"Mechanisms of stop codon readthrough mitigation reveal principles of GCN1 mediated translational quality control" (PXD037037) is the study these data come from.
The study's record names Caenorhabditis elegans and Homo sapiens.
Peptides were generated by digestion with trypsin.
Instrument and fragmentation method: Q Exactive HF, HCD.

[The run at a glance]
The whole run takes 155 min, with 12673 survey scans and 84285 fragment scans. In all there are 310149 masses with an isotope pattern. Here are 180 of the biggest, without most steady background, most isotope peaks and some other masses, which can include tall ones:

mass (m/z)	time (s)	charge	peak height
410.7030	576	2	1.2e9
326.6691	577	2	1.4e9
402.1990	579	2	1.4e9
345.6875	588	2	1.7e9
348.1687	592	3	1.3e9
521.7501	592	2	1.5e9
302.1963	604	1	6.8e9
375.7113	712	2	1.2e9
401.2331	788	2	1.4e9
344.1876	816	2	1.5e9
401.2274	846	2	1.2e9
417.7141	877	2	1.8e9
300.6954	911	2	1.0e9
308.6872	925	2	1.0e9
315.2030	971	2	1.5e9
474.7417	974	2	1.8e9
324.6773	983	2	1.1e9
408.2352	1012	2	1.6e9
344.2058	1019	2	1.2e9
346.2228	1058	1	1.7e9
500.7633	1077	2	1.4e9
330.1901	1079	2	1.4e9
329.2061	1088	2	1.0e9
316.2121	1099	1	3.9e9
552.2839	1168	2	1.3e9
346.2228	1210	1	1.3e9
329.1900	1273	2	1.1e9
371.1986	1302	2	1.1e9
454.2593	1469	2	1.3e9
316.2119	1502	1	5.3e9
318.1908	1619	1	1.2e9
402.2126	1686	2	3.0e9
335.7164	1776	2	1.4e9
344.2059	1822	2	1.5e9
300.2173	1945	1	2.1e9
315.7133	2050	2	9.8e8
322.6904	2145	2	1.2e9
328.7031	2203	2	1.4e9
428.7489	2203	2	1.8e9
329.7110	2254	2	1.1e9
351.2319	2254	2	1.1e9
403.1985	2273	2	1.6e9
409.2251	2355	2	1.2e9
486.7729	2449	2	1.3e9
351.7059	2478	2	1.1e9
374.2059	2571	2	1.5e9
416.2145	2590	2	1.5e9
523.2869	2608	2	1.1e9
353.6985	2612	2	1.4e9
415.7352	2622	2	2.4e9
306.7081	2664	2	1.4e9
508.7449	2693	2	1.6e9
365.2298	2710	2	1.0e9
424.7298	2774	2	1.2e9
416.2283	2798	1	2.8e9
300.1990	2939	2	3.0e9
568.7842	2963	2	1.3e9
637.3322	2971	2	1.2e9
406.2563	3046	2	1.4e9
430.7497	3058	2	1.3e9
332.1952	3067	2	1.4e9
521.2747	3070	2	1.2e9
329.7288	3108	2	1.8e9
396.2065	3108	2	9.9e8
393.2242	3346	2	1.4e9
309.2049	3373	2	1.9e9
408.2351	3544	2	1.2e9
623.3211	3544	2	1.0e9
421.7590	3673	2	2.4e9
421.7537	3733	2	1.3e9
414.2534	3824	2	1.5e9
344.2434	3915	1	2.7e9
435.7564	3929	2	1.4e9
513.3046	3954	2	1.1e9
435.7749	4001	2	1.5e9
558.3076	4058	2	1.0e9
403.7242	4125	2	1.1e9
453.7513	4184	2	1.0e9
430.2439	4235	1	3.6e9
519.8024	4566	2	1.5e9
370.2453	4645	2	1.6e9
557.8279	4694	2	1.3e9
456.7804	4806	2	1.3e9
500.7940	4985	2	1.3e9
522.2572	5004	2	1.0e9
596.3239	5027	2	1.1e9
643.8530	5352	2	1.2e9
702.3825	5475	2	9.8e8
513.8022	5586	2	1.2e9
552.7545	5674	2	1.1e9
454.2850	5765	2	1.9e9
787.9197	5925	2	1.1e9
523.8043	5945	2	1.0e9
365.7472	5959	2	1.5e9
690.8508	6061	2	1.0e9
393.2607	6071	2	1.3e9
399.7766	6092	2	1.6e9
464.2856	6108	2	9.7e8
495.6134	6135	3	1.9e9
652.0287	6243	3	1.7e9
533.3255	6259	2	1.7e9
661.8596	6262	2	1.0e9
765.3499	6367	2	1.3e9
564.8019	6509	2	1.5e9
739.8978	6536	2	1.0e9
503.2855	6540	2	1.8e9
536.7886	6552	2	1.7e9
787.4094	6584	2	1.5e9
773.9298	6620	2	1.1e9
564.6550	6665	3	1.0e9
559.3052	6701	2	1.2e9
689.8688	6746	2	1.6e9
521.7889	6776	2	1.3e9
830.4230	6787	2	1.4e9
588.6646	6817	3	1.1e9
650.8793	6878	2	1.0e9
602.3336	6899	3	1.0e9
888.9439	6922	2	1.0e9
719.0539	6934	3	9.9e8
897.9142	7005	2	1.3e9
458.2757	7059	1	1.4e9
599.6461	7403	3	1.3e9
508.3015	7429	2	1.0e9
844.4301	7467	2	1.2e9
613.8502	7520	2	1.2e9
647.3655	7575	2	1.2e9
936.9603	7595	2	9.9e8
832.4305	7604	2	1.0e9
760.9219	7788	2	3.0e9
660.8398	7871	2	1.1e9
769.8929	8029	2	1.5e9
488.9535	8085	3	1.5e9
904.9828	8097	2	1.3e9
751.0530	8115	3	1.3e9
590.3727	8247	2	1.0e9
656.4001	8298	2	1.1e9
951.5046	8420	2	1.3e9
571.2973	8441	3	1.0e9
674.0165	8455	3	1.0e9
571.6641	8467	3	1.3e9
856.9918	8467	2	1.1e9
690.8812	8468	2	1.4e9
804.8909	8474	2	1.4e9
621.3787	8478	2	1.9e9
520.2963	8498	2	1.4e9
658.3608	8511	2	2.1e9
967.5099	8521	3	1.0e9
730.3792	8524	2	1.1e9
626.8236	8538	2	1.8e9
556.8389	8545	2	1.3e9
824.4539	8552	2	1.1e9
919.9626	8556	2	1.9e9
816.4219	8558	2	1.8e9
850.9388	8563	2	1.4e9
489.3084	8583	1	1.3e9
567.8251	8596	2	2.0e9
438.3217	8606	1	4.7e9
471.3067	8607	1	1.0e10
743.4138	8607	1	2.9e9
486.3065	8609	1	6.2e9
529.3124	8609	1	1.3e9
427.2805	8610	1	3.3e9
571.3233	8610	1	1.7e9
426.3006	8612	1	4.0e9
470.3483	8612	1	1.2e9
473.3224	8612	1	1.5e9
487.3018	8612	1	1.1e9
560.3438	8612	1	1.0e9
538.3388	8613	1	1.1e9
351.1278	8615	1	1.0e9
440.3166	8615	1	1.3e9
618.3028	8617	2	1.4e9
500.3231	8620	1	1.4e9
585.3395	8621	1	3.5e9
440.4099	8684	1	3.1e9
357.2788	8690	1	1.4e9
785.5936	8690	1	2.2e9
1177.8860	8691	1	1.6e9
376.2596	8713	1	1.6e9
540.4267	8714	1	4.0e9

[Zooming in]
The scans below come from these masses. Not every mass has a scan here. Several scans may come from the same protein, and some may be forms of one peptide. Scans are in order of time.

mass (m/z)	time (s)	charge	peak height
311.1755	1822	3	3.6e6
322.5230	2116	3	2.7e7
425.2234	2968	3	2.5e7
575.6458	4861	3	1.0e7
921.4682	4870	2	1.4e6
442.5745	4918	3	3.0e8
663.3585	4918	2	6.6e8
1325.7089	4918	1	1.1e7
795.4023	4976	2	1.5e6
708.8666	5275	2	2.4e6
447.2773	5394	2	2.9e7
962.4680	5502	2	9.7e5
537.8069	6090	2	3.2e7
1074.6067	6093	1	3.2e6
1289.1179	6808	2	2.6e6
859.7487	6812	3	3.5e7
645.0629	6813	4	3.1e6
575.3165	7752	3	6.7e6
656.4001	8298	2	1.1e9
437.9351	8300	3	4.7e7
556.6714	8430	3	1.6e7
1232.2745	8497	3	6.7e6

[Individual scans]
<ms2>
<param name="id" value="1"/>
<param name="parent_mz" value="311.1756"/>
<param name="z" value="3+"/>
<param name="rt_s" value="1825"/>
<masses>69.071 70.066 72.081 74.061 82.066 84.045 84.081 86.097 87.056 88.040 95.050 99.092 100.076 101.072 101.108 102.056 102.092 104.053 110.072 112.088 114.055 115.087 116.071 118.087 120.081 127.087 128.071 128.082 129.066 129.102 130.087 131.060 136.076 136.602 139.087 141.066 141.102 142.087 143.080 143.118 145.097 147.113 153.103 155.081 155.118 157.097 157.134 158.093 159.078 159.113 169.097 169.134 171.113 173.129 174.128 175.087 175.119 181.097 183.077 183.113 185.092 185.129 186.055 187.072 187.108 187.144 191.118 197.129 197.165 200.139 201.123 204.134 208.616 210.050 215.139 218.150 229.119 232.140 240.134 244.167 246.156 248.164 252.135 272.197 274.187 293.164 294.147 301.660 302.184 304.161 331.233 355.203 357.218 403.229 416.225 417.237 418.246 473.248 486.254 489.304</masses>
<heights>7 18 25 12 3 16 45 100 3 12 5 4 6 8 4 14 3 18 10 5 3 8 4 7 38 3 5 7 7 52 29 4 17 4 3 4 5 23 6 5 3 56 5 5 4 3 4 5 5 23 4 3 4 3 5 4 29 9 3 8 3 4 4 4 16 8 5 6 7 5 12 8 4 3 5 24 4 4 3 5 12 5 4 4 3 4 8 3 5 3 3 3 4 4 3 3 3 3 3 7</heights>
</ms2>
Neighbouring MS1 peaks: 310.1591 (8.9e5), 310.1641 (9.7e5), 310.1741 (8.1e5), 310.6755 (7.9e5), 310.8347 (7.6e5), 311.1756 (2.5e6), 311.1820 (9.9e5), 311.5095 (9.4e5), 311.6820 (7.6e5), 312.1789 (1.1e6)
ID: K[+58.0055]IGEDIAK
Posterior probability: 50%
From: Large ribosomal subunit protein uL11 (rpl-12, P61866), if the peptide is right
Labelled peaks:
y1: 147.113
y1++: 74.061
y2: 218.150
y3: 331.233
b3: 357.218
b4: 486.254
y1-H2O: 129.102
y1-NH3: 130.087
y2-H2O: 200.139
y2-NH3: 201.123
b2-NH3++: 142.087
a1: 159.113
a2: 272.197
Imm-E-H2O: 84.045
Imm-K-NH3: 84.081
Imm-L/I: 86.097
Imm-D: 88.040
Imm-K: 101.108
Imm-E: 102.056

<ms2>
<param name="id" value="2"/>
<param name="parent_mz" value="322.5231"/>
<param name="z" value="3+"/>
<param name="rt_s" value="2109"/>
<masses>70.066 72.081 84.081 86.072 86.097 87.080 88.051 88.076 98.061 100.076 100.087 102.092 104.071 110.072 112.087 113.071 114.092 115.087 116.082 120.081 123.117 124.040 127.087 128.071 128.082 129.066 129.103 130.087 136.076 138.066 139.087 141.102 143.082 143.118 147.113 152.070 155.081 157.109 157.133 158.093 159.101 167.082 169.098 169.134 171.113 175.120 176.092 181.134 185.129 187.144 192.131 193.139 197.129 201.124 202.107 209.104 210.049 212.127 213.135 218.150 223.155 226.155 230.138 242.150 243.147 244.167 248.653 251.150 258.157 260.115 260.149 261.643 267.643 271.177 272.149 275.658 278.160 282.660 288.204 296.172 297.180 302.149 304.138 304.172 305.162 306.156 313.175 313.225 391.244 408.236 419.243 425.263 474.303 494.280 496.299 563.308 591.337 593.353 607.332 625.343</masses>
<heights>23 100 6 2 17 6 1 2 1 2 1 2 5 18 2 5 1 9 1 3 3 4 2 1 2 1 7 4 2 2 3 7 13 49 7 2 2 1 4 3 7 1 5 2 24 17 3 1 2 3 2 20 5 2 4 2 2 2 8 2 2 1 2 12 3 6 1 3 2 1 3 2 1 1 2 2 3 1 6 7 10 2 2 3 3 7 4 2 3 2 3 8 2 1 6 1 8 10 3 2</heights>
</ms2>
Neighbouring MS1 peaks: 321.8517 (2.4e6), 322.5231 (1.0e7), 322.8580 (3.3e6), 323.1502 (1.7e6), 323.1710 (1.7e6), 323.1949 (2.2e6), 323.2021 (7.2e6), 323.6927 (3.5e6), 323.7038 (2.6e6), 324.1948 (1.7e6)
ID: no reliable match

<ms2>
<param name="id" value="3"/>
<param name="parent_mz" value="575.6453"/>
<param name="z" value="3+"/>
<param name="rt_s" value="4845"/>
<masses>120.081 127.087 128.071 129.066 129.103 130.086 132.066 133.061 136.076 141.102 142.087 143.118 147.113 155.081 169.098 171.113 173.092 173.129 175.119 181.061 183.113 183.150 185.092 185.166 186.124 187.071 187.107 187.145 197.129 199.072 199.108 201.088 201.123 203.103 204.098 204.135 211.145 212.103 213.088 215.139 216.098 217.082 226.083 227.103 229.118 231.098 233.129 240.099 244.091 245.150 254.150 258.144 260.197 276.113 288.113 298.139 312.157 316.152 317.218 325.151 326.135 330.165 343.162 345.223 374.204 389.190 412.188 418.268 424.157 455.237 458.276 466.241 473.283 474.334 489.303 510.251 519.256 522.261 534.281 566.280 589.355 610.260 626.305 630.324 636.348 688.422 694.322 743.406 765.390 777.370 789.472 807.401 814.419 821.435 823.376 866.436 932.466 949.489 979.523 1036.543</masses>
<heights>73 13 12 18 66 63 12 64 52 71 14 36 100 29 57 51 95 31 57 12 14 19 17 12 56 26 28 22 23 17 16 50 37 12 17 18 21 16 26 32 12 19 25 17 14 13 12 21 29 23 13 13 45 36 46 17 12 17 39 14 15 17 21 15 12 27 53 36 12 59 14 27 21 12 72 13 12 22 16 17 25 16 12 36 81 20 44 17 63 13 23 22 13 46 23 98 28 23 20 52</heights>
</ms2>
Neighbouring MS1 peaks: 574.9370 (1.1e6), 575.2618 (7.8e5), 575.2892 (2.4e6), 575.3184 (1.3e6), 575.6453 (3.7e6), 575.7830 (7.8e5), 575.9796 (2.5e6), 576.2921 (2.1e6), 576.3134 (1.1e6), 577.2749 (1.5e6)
ID: NVK[+58.0055]HNGDLTVDTIIK
Posterior probability: 65%
From: Large ribosomal subunit protein uL11 (rpl-12, P61866), if the peptide is right
Labelled peaks:
y1: 147.113
y2: 260.197
y3++: 187.145
y4: 474.334
y5: 589.355
y6: 688.422
y7: 789.472
b7: 823.376
b7++: 412.188
b9++: 519.256
b11++: 626.305
y1-H2O: 129.103
y1-NH3: 130.086
b9-H2O++: 510.251
a2: 186.124

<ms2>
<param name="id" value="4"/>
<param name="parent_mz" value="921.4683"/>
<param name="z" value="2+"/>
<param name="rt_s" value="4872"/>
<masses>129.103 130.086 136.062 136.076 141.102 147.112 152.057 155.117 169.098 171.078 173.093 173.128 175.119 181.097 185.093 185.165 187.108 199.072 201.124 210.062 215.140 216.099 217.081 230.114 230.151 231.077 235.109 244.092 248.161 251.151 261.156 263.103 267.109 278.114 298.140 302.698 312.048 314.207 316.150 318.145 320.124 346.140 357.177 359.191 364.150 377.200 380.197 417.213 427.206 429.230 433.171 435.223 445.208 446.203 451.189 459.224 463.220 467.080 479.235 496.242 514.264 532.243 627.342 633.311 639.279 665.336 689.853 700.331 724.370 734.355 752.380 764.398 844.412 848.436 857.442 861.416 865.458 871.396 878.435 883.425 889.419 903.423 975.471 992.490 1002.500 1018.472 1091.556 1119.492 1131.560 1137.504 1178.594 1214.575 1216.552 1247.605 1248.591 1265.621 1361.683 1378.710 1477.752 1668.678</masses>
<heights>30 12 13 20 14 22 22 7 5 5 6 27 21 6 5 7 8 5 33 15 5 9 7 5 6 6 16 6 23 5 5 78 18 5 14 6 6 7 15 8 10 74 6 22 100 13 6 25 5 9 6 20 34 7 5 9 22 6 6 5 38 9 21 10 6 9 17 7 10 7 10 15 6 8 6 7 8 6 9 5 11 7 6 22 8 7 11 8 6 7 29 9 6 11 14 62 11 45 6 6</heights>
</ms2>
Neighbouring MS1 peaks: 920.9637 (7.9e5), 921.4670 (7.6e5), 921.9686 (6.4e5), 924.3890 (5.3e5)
ID: FDTVLSSVNNHLHETK at M+1
Posterior probability: 99%
From: Copine family protein 1 (cpna-1, H2KYS8)
Labelled peaks:
y1: 147.112
y2: 248.161
y3: 377.200
y4: 514.264
y5: 627.342
y6: 764.398
y7: 878.435
y8: 992.490
y9: 1091.556
y10: 1178.594
y11: 1265.621
y11++: 633.311
y12: 1378.710
y12++: 689.853
y13: 1477.752
b2: 263.103
b3: 364.150
b4: 463.220
b11: 1214.575
y1-H2O: 129.103
y1-NH3: 130.086
y2-H2O: 230.151
y3-H2O: 359.191
y4-H2O: 496.242
y7-NH3: 861.416
y8-NH3: 975.471
y11-H2O: 1247.605
y11-NH3: 1248.591
y12-NH3: 1361.683
b3-H2O: 346.140
b4-H2O: 445.208
a2: 235.109
a4: 435.223
internal-SV-H2O: 169.098
internal-TV-CO: 173.128
internal-SV: 187.108
internal-DT-H2O: 199.072
internal-TV: 201.124
internal-DT: 217.081
internal-HL: 251.151
internal-HE: 267.109
internal-DTV-H2O: 298.140
internal-TVL: 314.207
internal-DTV: 316.150
internal-DTVL: 429.230
internal-NNHL: 479.235

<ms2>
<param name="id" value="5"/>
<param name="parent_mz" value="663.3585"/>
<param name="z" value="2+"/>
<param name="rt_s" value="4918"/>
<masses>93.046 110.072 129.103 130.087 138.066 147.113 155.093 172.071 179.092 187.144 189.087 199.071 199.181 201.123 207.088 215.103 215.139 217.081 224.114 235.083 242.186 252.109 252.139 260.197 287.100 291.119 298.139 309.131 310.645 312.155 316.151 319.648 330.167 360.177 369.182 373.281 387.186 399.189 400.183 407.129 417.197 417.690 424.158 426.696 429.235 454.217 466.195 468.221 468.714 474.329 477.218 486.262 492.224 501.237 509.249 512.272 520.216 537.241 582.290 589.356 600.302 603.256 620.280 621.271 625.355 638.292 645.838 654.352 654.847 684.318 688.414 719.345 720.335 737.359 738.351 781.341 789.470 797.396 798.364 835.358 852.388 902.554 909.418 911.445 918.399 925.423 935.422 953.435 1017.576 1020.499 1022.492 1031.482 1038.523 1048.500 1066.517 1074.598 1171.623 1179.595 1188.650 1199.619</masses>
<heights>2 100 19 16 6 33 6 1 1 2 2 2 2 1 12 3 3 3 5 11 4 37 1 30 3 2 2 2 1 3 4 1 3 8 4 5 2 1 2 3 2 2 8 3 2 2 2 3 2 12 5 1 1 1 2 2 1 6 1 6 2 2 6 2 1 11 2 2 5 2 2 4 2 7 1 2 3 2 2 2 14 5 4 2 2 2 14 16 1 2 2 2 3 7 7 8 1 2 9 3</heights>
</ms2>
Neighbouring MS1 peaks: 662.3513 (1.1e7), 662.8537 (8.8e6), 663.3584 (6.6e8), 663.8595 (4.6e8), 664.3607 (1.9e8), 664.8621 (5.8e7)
ID: HNGDLTVDTIIK
Posterior probability: 99%
From: Large ribosomal subunit protein uL11 (rpl-12, P61866)
Labelled peaks:
y1: 147.113
y2: 260.197
y3: 373.281
y4: 474.329
y5: 589.356
y7: 789.470
y8: 902.554
y9: 1017.576
y10: 1074.598
y11: 1188.650
b2: 252.109
b3: 309.131
b4: 424.158
b5: 537.241
b6: 638.292
b6++: 319.648
b7: 737.359
b7++: 369.182
b8: 852.388
b8++: 426.696
b9: 953.435
b9++: 477.218
b10: 1066.517
b11: 1179.595
y1-H2O: 129.103
y1-NH3: 130.087
y2-H2O: 242.186
y11-NH3: 1171.623
b2-NH3: 235.083
b3-H2O: 291.119
b4-NH3: 407.129
b5-NH3: 520.216
b6-H2O: 620.280
b6-H2O++: 310.645
b7-H2O: 719.345
b7-NH3: 720.335
b7-H2O++: 360.177
b8-NH3: 835.358
b8-H2O++: 417.690
b9-H2O: 935.422
b10-H2O: 1048.500
a2: 224.114
a5: 509.249
a10: 1038.523
precursor-H2O++: 654.352
precursor-NH3++: 654.847
internal-NG: 172.071
internal-LT-CO: 187.144
internal-DT-CO: 189.087
internal-DT-H2O: 199.071
internal-TV: 201.123
internal-VD: 215.103
internal-LT: 215.139
internal-DT: 217.081
internal-NGD: 287.100
internal-TVD-H2O: 298.139
internal-DLT-H2O: 312.155
internal-TVD: 316.151
internal-DLT: 330.167
internal-GDLT: 387.186
internal-NGDL: 400.183
internal-TVDT: 417.197
internal-DLTV: 429.235
Imm-H: 110.072

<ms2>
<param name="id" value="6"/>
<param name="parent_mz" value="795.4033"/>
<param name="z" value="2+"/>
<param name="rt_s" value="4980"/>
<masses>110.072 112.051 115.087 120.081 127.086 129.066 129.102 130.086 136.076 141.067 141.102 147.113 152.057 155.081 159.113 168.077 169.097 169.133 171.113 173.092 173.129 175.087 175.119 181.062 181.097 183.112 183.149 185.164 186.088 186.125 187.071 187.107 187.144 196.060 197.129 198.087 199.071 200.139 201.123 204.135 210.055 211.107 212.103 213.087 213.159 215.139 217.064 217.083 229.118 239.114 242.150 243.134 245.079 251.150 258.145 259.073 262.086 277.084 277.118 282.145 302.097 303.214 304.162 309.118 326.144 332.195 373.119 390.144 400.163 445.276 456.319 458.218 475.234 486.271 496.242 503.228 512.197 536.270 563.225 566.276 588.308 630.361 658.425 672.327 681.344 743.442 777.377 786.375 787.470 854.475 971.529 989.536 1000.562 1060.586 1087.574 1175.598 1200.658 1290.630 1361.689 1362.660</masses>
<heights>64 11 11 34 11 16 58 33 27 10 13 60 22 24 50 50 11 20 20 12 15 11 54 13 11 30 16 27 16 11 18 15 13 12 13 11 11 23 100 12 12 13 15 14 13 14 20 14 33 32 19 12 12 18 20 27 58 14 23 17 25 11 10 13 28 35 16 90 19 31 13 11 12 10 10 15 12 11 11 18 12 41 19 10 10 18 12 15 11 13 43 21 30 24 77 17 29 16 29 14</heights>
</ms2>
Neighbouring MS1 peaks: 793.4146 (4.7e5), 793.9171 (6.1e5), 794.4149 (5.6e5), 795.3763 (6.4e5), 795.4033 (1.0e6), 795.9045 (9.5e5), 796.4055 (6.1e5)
ID: M[+15.9949]NQISEQLGQLGQK
Posterior probability: 99%
From: Copine family protein 1 (cpna-1, H2KYS8)
Labelled peaks:
y1: 147.113
y3: 332.195
y4: 445.276
y6: 630.361
y7: 743.442
y10: 1087.574
y11: 1200.658
b2: 262.086
b3: 390.144
b4: 503.228
y1-H2O: 129.102
y1-NH3: 130.086
y2-NH3: 258.145
y8-NH3: 854.475
b2-CH4SO: 198.087
b3-CH4SO: 326.144
b3-NH3: 373.119
a4: 475.234

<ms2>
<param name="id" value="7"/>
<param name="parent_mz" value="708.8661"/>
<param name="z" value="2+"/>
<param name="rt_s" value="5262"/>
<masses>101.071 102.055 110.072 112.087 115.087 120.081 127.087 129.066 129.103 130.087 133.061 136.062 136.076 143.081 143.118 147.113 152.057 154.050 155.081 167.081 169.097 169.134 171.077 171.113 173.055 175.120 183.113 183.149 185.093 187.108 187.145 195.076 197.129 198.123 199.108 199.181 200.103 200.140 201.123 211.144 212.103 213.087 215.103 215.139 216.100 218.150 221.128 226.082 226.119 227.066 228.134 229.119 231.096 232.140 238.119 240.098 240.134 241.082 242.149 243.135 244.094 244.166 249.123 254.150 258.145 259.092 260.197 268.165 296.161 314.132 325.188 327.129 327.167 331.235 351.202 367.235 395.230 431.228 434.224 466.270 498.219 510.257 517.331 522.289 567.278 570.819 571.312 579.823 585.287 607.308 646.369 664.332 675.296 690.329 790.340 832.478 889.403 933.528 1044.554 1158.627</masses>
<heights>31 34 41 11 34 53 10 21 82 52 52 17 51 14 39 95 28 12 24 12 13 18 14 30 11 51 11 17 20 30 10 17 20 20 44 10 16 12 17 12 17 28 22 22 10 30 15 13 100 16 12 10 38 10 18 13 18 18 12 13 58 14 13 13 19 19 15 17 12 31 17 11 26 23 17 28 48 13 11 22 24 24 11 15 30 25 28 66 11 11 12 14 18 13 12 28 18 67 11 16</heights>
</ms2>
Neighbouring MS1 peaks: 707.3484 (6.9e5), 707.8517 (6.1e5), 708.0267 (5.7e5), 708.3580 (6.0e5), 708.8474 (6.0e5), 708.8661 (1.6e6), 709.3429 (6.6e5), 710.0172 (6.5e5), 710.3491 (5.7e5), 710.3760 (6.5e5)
ID: EEPQTSVESVLAK
Posterior probability: 99%
From: Copine family protein 1 (cpna-1, H2KYS8)
Labelled peaks:
y1: 147.113
y2: 218.150
y3: 331.235
y5: 517.331
y6: 646.369
y8: 832.478
y9: 933.528
y11: 1158.627
y11++: 579.823
b2: 259.092
y1-H2O: 129.103
y1-NH3: 130.087
y2-H2O: 200.140
y2-NH3: 201.123
y10-NH3: 1044.554
y10-H2O++: 522.289
y11-H2O++: 570.819
y11-NH3++: 571.312
b2-H2O: 241.082
a1: 102.055
a2: 231.096
internal-PQT: 327.167
Imm-Q: 101.071

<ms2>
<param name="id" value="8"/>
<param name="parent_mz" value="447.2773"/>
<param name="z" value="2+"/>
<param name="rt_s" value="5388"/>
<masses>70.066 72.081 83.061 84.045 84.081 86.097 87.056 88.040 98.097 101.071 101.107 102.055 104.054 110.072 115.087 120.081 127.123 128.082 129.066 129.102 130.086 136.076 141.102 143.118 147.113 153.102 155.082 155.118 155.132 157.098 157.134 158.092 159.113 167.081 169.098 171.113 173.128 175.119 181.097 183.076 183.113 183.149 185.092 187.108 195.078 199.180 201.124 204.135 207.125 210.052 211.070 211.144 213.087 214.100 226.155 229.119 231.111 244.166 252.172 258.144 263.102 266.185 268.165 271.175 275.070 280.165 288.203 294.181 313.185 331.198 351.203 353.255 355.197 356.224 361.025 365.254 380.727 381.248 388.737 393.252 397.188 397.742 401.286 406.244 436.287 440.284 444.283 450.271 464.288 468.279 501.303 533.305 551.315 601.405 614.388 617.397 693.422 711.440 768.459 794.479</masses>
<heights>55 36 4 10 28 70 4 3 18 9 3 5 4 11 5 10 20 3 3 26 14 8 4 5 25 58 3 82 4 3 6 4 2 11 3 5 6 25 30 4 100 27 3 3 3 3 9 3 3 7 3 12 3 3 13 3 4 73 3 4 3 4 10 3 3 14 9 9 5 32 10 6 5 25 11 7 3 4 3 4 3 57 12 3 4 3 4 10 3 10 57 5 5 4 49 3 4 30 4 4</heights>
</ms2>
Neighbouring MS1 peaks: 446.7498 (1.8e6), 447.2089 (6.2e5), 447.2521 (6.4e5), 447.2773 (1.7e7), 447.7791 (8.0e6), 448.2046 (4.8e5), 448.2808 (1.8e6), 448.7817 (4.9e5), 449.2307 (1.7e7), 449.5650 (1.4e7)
ID: [+26.0157]-VGPLGLSPK
Posterior probability: 75%
From: Large ribosomal subunit protein uL11 (rpl-12, P61866), if the peptide is right
Labelled peaks:
y1: 147.113
y2: 244.166
y3: 331.198
y4: 444.283
y5: 501.303
y6: 614.388
y7: 711.440
y7++: 356.224
y8: 768.459
b2: 183.113
b3: 280.165
b4: 393.252
b5: 450.271
y1-H2O: 129.102
y1-NH3: 130.086
y2-H2O: 226.155
y3-H2O: 313.185
a1: 98.097
a2: 155.118
a3: 252.172
a4: 365.254
internal-LG-CO: 143.118
internal-GP: 155.082
internal-SP-CO: 157.098
internal-SP-H2O: 167.081
internal-LG: 171.113
internal-LS-CO: 173.128
internal-PL-CO: 183.149
internal-SP: 185.092
internal-LS: 201.124
internal-PL: 211.144
internal-GLS: 258.144
internal-GPL: 268.165
internal-GLSP: 355.197
internal-PLGL: 381.248
internal-PLGLS: 468.279
Imm-P: 70.066
Imm-V: 72.081
Imm-K-NH3: 84.081
Imm-L/I: 86.097
Imm-K: 101.107

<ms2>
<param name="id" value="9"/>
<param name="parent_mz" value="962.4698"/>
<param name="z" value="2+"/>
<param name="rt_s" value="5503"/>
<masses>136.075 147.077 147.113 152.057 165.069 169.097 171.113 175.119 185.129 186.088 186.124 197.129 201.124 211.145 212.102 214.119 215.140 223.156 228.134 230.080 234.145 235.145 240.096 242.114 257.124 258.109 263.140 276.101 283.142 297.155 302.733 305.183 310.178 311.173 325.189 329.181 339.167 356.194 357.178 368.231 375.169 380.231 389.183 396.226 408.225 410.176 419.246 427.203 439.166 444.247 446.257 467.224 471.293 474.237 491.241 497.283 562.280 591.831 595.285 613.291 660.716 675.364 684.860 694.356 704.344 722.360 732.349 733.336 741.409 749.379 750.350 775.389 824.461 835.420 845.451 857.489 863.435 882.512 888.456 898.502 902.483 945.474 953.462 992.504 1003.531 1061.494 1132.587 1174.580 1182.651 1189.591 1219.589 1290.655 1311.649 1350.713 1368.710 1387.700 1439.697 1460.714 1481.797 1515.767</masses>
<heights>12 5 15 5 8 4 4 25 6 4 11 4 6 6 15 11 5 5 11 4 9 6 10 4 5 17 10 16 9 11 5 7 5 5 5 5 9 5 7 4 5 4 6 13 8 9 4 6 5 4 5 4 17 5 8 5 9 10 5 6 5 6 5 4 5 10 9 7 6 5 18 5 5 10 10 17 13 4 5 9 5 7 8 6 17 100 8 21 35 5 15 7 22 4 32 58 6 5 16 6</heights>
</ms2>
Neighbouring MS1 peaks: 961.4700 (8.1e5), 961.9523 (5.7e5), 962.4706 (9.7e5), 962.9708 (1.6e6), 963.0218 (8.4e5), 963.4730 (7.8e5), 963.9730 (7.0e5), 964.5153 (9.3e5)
ID: EQVQQHIPESAEELMR
Posterior probability: 99%
From: Copine family protein 1 (cpna-1, H2KYS8)
Labelled peaks:
y1: 175.119
y3: 419.246
y9: 1061.494
y10: 1174.580
y11: 1311.649
y12: 1439.697
b2: 258.109
b3: 357.178
b5: 613.291
b6: 750.350
b7: 863.435
b2-H2O: 240.096
b3-H2O: 339.167
b4-H2O: 467.224
b5-H2O: 595.285
b6-H2O: 732.349
b6-NH3: 733.336
a3: 329.181
a6: 722.360
precursor-H2O++: 953.462
internal-QVQ: 356.194

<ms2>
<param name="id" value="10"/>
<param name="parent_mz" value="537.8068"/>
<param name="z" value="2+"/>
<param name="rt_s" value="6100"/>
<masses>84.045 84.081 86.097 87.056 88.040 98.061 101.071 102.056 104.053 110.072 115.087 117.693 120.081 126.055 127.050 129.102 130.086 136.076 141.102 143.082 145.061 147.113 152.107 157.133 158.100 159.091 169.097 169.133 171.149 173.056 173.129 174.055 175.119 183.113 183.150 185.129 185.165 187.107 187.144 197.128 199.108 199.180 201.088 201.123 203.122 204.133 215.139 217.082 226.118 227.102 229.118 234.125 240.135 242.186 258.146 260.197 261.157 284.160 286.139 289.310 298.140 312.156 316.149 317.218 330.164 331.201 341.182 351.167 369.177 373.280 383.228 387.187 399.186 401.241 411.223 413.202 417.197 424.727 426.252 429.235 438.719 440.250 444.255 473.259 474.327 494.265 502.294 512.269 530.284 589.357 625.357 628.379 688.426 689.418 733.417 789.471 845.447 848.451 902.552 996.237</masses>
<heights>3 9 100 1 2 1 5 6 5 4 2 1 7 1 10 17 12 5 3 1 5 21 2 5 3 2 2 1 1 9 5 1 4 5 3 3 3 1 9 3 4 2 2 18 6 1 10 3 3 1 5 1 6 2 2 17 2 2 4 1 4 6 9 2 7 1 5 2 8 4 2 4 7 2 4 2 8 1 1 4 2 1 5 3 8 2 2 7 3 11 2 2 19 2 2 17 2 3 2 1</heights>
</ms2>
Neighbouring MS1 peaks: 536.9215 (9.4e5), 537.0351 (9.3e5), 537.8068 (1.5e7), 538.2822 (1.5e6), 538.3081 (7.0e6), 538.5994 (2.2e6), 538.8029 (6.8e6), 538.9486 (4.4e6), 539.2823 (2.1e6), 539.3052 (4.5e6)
Against scan 5, the neutral mass is about 251.10 Da lighter. Shared peaks include that scan's y1, y2, y3, y4, y5, y7 and y8. Moved by the same mass: that scan's b4 to 173.056 (b2 here), b5 to 286.139 (b3 here), b6 to 387.187 (b4 here).
ID: GDLTVDTIIK
Posterior probability: 99%
From: Large ribosomal subunit protein uL11 (rpl-12, P61866)
Labelled peaks:
y1: 147.113
y2: 260.197
y3: 373.280
y4: 474.327
y5: 589.357
y6: 688.426
y7: 789.471
y8: 902.552
b2: 173.056
b3: 286.139
b4: 387.187
y1-H2O: 129.102
y1-NH3: 130.086
y2-H2O: 242.186
b4-H2O: 369.177
a2: 145.061
a3: 258.146
internal-TV-CO: 173.129
internal-TV-H2O: 183.113
internal-LT-CO: 187.144
internal-LT-H2O: 197.128
internal-TV: 201.123
internal-LT: 215.139
internal-DT: 217.082
internal-DL: 229.118
internal-TVD-H2O: 298.140
internal-DLT-H2O: 312.156
internal-TVD: 316.149
internal-DLT: 330.164
internal-TVDT: 417.197
internal-DLTV: 429.235
Imm-K-NH3: 84.081
Imm-L/I: 86.097
Imm-D: 88.040

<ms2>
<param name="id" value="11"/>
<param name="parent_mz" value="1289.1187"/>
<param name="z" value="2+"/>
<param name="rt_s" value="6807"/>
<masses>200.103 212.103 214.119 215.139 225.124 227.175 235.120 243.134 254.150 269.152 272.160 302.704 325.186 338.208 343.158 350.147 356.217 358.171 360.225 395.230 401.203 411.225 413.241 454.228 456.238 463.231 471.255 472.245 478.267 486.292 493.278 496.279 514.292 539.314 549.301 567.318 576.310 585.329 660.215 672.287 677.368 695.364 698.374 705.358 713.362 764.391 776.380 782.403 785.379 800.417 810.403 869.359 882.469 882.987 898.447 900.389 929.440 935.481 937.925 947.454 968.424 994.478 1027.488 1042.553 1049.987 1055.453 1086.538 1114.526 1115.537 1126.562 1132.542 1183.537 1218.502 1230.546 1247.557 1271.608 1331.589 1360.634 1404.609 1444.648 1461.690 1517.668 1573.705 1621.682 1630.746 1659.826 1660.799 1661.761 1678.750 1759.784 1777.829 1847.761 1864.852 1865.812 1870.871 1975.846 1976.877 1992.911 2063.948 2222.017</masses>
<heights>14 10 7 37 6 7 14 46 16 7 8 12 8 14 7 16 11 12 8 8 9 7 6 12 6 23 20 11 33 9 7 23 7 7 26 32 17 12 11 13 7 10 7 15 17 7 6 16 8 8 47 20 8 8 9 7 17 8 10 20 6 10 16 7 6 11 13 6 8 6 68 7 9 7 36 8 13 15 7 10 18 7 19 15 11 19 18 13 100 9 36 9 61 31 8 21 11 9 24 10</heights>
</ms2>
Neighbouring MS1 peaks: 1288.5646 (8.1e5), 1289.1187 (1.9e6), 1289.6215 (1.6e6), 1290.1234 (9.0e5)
ID: EILGTAQSVGC[+57.0215]TIDGQHPHDIIES
Posterior probability: 99%
From: Large ribosomal subunit protein uL11 (rpl-12, P61866)
Labelled peaks:
y7: 810.403
y8: 947.454
y10: 1132.542
y11: 1247.557
y12: 1360.634
y13: 1461.690
y15: 1678.750
y16: 1777.829
y18: 1992.911
y19: 2063.948
y21: 2222.017
b2: 243.134
b3: 356.217
b4: 413.241
b5: 514.292
b6: 585.329
b8: 800.417
b16: 1630.746
b18: 1864.852
b21++: 1115.537
y8-H2O: 929.440
y10-H2O: 1114.526
y11-NH3: 1230.546
y13-NH3: 1444.648
y16-H2O: 1759.784
y18-NH3: 1975.846
b2-H2O: 225.124
b3-H2O: 338.208
b4-H2O: 395.230
b5-H2O: 496.279
b6-H2O: 567.318
b7-H2O: 695.364
b8-H2O: 782.403
b9-NH3: 882.469
b20-H2O++: 1049.987
a2: 215.139
a5: 486.292
internal-AQ: 200.103
internal-IL: 227.175
internal-HP: 235.120
internal-LGT-H2O: 254.150
internal-LGT: 272.160
internal-PHD: 350.147
internal-GTAQ: 358.171
internal-PHDI: 463.231
internal-PHDIIE: 705.358

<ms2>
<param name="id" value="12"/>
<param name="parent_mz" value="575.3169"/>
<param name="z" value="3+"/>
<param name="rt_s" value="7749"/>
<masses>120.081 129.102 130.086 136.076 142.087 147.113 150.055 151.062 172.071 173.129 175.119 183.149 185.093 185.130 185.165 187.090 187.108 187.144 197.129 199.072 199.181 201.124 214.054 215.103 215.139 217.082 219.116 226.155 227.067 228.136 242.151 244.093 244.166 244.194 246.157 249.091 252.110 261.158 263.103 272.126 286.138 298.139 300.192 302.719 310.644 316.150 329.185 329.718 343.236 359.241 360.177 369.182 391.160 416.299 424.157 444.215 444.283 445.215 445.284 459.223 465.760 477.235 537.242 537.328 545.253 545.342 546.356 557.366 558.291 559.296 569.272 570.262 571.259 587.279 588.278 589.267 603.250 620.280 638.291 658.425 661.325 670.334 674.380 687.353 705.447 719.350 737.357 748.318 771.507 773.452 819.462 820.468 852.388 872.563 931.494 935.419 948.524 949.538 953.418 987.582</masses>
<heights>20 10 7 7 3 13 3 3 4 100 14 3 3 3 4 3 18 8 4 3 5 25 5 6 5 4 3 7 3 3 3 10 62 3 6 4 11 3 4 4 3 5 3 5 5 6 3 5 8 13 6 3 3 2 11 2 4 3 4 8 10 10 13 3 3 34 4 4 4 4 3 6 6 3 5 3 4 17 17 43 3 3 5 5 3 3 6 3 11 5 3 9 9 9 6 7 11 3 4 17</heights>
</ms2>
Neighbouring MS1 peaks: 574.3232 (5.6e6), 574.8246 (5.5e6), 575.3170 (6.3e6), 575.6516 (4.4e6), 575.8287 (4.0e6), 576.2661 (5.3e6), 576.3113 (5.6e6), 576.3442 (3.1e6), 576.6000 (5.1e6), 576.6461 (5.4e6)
Compared with scan 5, this peptide measures about 398.23 Da heavier. Recurring here: that scan's b2, b4, b5, b6, b7, b7++ and b8. Moved by the same mass: scan 5's y1 to 545.342 (y4 here), y2 to 658.425 (y5 here), y3 to 771.507 (y6 here), y4 to 872.563 (y7 here), y5 to 987.582 (y8 here).
ID: HNGDLTVDTIIK[+58.0055]IAR
Posterior probability: 75%
From: Large ribosomal subunit protein uL11 (rpl-12, P61866), if the peptide is right
Labelled peaks:
y1: 175.119
y2: 246.157
y3: 359.241
y4: 545.342
y5: 658.425
y5++: 329.718
y6: 771.507
y7: 872.563
y8: 987.582
b2: 252.110
b4: 424.157
b5: 537.242
b6: 638.291
b7: 737.357
b7++: 369.182
b8: 852.388
b6-H2O: 620.280
b6-H2O++: 310.644
b7-H2O: 719.350
b7-H2O++: 360.177
b9-H2O: 935.419
internal-GDL: 286.138
internal-TVD-H2O: 298.139
internal-TVD: 316.150

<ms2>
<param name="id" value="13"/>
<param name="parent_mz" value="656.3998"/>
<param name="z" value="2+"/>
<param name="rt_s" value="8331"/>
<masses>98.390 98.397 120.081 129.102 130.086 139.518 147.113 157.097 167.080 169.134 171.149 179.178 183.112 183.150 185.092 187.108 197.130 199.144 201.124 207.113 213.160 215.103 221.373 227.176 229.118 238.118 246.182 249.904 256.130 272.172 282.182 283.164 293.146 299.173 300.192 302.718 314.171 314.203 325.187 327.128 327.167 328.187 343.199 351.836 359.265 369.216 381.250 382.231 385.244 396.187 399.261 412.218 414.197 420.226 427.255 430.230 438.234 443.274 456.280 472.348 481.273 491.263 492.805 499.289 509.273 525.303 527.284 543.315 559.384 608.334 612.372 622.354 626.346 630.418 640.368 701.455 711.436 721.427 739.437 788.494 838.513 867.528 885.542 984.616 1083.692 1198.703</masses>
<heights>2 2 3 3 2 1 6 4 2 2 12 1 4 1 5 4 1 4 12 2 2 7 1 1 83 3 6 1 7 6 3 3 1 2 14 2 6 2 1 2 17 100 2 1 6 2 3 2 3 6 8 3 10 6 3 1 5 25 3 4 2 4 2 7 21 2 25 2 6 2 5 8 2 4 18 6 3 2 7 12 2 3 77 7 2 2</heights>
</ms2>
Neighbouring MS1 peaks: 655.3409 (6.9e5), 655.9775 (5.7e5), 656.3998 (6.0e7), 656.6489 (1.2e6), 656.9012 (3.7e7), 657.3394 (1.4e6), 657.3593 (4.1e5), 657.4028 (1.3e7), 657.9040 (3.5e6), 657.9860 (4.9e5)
ID: IDVVPSAASLIVK
Posterior probability: 99%
From: Large ribosomal subunit protein uL11 (rpl-12, P61866)
Labelled peaks:
y1: 147.113
y2: 246.182
y3: 359.265
y4: 472.348
y5: 559.384
y6: 630.418
y7: 701.455
y8: 788.494
y9: 885.542
y9++: 443.274
y10: 984.616
y10++: 492.805
y12: 1198.703
b2: 229.118
b3: 328.187
b4: 427.255
y1-H2O: 129.102
y1-NH3: 130.086
y9-H2O: 867.528
a2: 201.124
a3: 300.192
a4: 399.261
internal-PS-CO: 157.097
internal-PS-H2O: 167.080
internal-VP-CO: 169.134
internal-VV-CO: 171.149
internal-PS: 185.092
internal-DV-CO: 187.108
internal-VP: 197.130
internal-VV: 199.144
internal-IV: 213.160
internal-DV: 215.103
internal-LI: 227.176
internal-PSA-H2O: 238.118
internal-PSA: 256.130
internal-DVV: 314.171
internal-PSAA: 327.167
internal-AASL: 343.199
internal-ASLI: 385.244
internal-PSAAS: 414.197
internal-PSAASL: 527.284

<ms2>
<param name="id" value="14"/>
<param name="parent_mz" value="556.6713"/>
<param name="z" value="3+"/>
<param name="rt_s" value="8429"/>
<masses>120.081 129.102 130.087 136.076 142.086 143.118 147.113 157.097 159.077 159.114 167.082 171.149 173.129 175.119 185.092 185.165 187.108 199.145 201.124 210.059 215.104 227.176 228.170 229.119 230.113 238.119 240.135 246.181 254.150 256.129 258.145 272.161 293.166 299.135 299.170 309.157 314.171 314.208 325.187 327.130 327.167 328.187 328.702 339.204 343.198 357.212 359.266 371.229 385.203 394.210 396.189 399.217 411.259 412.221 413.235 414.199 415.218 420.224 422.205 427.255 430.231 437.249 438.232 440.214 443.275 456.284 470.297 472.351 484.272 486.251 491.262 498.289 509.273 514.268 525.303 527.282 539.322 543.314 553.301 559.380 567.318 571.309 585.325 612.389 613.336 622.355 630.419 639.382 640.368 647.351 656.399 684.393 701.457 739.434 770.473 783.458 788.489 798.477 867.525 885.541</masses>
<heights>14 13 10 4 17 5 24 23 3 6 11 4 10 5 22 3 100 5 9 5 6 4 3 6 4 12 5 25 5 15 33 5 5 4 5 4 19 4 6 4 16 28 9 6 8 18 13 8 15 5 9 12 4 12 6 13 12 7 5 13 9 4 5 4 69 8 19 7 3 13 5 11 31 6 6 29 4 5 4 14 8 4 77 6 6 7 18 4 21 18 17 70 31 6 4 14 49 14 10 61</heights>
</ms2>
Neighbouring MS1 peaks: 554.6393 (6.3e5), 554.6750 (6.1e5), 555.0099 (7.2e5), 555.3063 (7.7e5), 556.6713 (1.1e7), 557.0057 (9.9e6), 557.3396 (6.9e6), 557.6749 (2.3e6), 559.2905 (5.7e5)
Compared with scan 13, the neutral mass is about 356.21 Da heavier. The peaks in common include that scan's y3, y4, y5, y6, y7, y8, y9 and y9++. Shifted by that mass: that scan's b2 to 585.325 (b5 here), b3 to 684.393 (b6 here), b4 to 783.458 (b7 here).
ID: VAK[+58.0055]IDVVPSAASLIVK
Posterior probability: 55%
From: Large ribosomal subunit protein uL11 (rpl-12, P61866), if the peptide is right
Labelled peaks:
y1: 147.113
y2: 246.181
y3: 359.266
y4: 472.351
y5: 559.380
y6: 630.419
y7: 701.457
y8: 788.489
y9: 885.541
y9++: 443.275
y13++: 656.399
b3: 357.212
b4: 470.297
b5: 585.325
b5++: 293.166
b6: 684.393
b7: 783.458
b9++: 484.272
y1-H2O: 129.102
y1-NH3: 130.087
y2-H2O: 228.170
y8-H2O: 770.473
y9-H2O: 867.525
b3-H2O: 339.204
b5-H2O: 567.318
a2: 143.118
internal-PS-CO: 157.097
internal-SA: 159.077
internal-PS-H2O: 167.082
internal-VV-CO: 171.149
internal-SL-CO: 173.129
internal-PS: 185.092
internal-DV-CO: 187.108
internal-VV: 199.145
internal-SL: 201.124
internal-DV: 215.104
internal-LI: 227.176
internal-ID: 229.119
internal-SAA: 230.113
internal-PSA-H2O: 238.119
internal-ASL-H2O: 254.150
internal-PSA: 256.129
internal-AK[+58.0055]: 258.145
internal-ASL: 272.161
internal-DVV: 314.171
internal-SLI: 314.208
internal-PSAA: 327.167
internal-IDV: 328.187
internal-AASL: 343.198
internal-AK[+58.0055]I: 371.229
internal-PSAAS: 414.199
internal-K[+58.0055]ID: 415.218
internal-IDVV: 427.255
internal-PSAASL: 527.282

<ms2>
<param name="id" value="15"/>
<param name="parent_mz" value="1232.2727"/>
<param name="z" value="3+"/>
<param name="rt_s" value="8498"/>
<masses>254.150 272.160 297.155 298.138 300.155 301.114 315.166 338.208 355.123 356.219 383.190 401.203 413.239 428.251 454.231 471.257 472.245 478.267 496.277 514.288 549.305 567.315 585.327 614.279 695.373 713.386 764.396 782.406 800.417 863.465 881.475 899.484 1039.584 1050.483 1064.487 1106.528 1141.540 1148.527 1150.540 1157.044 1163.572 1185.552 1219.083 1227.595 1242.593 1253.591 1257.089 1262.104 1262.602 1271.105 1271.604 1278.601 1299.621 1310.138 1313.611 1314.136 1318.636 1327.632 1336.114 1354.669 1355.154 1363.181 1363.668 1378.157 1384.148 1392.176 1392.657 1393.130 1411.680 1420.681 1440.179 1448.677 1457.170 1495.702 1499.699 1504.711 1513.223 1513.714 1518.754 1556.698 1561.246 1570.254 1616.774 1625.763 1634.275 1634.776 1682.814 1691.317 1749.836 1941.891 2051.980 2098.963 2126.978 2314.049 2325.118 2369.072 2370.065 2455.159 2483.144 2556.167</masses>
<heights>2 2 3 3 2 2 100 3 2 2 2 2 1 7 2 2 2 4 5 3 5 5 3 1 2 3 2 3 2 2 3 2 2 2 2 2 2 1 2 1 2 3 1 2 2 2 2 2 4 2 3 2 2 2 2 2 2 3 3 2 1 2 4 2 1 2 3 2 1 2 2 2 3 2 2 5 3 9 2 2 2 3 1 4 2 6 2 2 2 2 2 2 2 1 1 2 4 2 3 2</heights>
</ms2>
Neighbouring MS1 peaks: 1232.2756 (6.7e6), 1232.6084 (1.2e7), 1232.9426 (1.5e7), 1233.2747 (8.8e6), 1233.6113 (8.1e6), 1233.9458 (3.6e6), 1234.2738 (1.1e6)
ID: EILGTAQSVGC[+57.0215]TID[-18.0106]GQHPHDIIESIANGEIEIPAQ
Posterior probability: 35%
Other candidates: EILGTAQSVGC[+57.0215]TIDGQHPHD[-18.0106]IIESIANGEIEIPAQ [25%]; EILGTAQS[-18.0106]VGC[+57.0215]TIDGQHPHDIIESIANGEIEIPAQ [20%]; EILGTAQSVGC[+57.0215]T[-18.0106]IDGQHPHDIIESIANGEIEIPAQ [5%]
From: Large ribosomal subunit protein uL11 (rpl-12, P61866)
Labelled peaks for the leading candidate:
y3: 315.166
y4: 428.251
b3: 356.219
b4: 413.239
b5: 514.288
b6: 585.327
b7: 713.386
b8: 800.417
b9: 899.484
b17: 1749.836
b20: 2098.963
b21++: 1106.528
b22: 2325.118
b23++: 1227.595
b24++: 1271.105
b25++: 1327.632
b26++: 1363.181
b29++: 1513.223
b31++: 1634.275
y3-H2O: 297.155
y3-NH3: 298.138
b3-H2O: 338.208
b5-H2O: 496.277
b6-H2O: 567.315
b7-H2O: 695.373
b8-H2O: 782.406
b9-H2O: 881.475
b23-NH3++: 1219.083
b24-H2O++: 1262.104
b24-NH3++: 1262.602
b25-H2O++: 1318.636
b26-NH3++: 1354.669
b27-NH3++: 1411.680
b28-NH3++: 1440.179
b29-NH3++: 1504.711
b30-NH3++: 1561.246
b31-NH3++: 1625.763
internal-LGT-H2O: 254.150
internal-LGT: 272.160
internal-GEI: 300.155
internal-NGE: 301.114
internal-ESIA: 401.203
b24++ iso1: 1271.604
b29++ iso1: 1513.714

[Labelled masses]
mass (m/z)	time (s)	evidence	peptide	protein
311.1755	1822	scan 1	K[+58.0055]IGEDIAK (uncertain)	rpl-12, if the peptide is right
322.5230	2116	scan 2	unknown	-
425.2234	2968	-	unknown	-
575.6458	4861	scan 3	NVK[+58.0055]HNGDLTVDTIIK (uncertain)	rpl-12, if the peptide is right
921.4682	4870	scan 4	FDTVLSSVNNHLHETK at M+1	cpna-1
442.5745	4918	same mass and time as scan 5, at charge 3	HNGDLTVDTIIK	rpl-12
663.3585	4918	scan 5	HNGDLTVDTIIK	rpl-12
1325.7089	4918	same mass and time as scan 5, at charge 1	HNGDLTVDTIIK	rpl-12
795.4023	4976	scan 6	M[+15.9949]NQISEQLGQLGQK	cpna-1
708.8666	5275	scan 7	EEPQTSVESVLAK	cpna-1
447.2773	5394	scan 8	[+26.0157]-VGPLGLSPK (uncertain)	rpl-12, if the peptide is right
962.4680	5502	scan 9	EQVQQHIPESAEELMR	cpna-1
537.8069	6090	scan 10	GDLTVDTIIK	rpl-12
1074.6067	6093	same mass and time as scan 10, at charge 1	GDLTVDTIIK	rpl-12
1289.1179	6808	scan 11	EILGTAQSVGC[+57.0215]TIDGQHPHDIIES	rpl-12
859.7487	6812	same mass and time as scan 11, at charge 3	EILGTAQSVGC[+57.0215]TIDGQHPHDIIES	rpl-12
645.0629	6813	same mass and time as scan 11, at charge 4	EILGTAQSVGC[+57.0215]TIDGQHPHDIIES	rpl-12
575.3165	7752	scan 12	HNGDLTVDTIIK[+58.0055]IAR (uncertain)	rpl-12, if the peptide is right
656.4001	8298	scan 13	IDVVPSAASLIVK	rpl-12
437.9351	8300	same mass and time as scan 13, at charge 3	IDVVPSAASLIVK	rpl-12
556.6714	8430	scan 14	VAK[+58.0055]IDVVPSAASLIVK (uncertain)	rpl-12, if the peptide is right
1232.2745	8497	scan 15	EILGTAQSVGC[+57.0215]TID[-18.0106]GQHPHDIIESIANGEIEIPAQ (site uncertain)	rpl-12

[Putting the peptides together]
- Scans 4, 6, 7 and 9: 4 peptides of Copine family protein 1 (cpna-1, H2KYS8). These scans cover residues 61-73, 83-98, 146-161 and 249-262 of its 1107 residues.
- Scans 5, 10, 11, 13 and 15: 5 peptides of Large ribosomal subunit protein uL11 (rpl-12, P61866). These scans cover residues 71-83, 100-111 and 131-165 of its 165 residues. Scans 1, 3, 8, 12 and 14 may belong here too.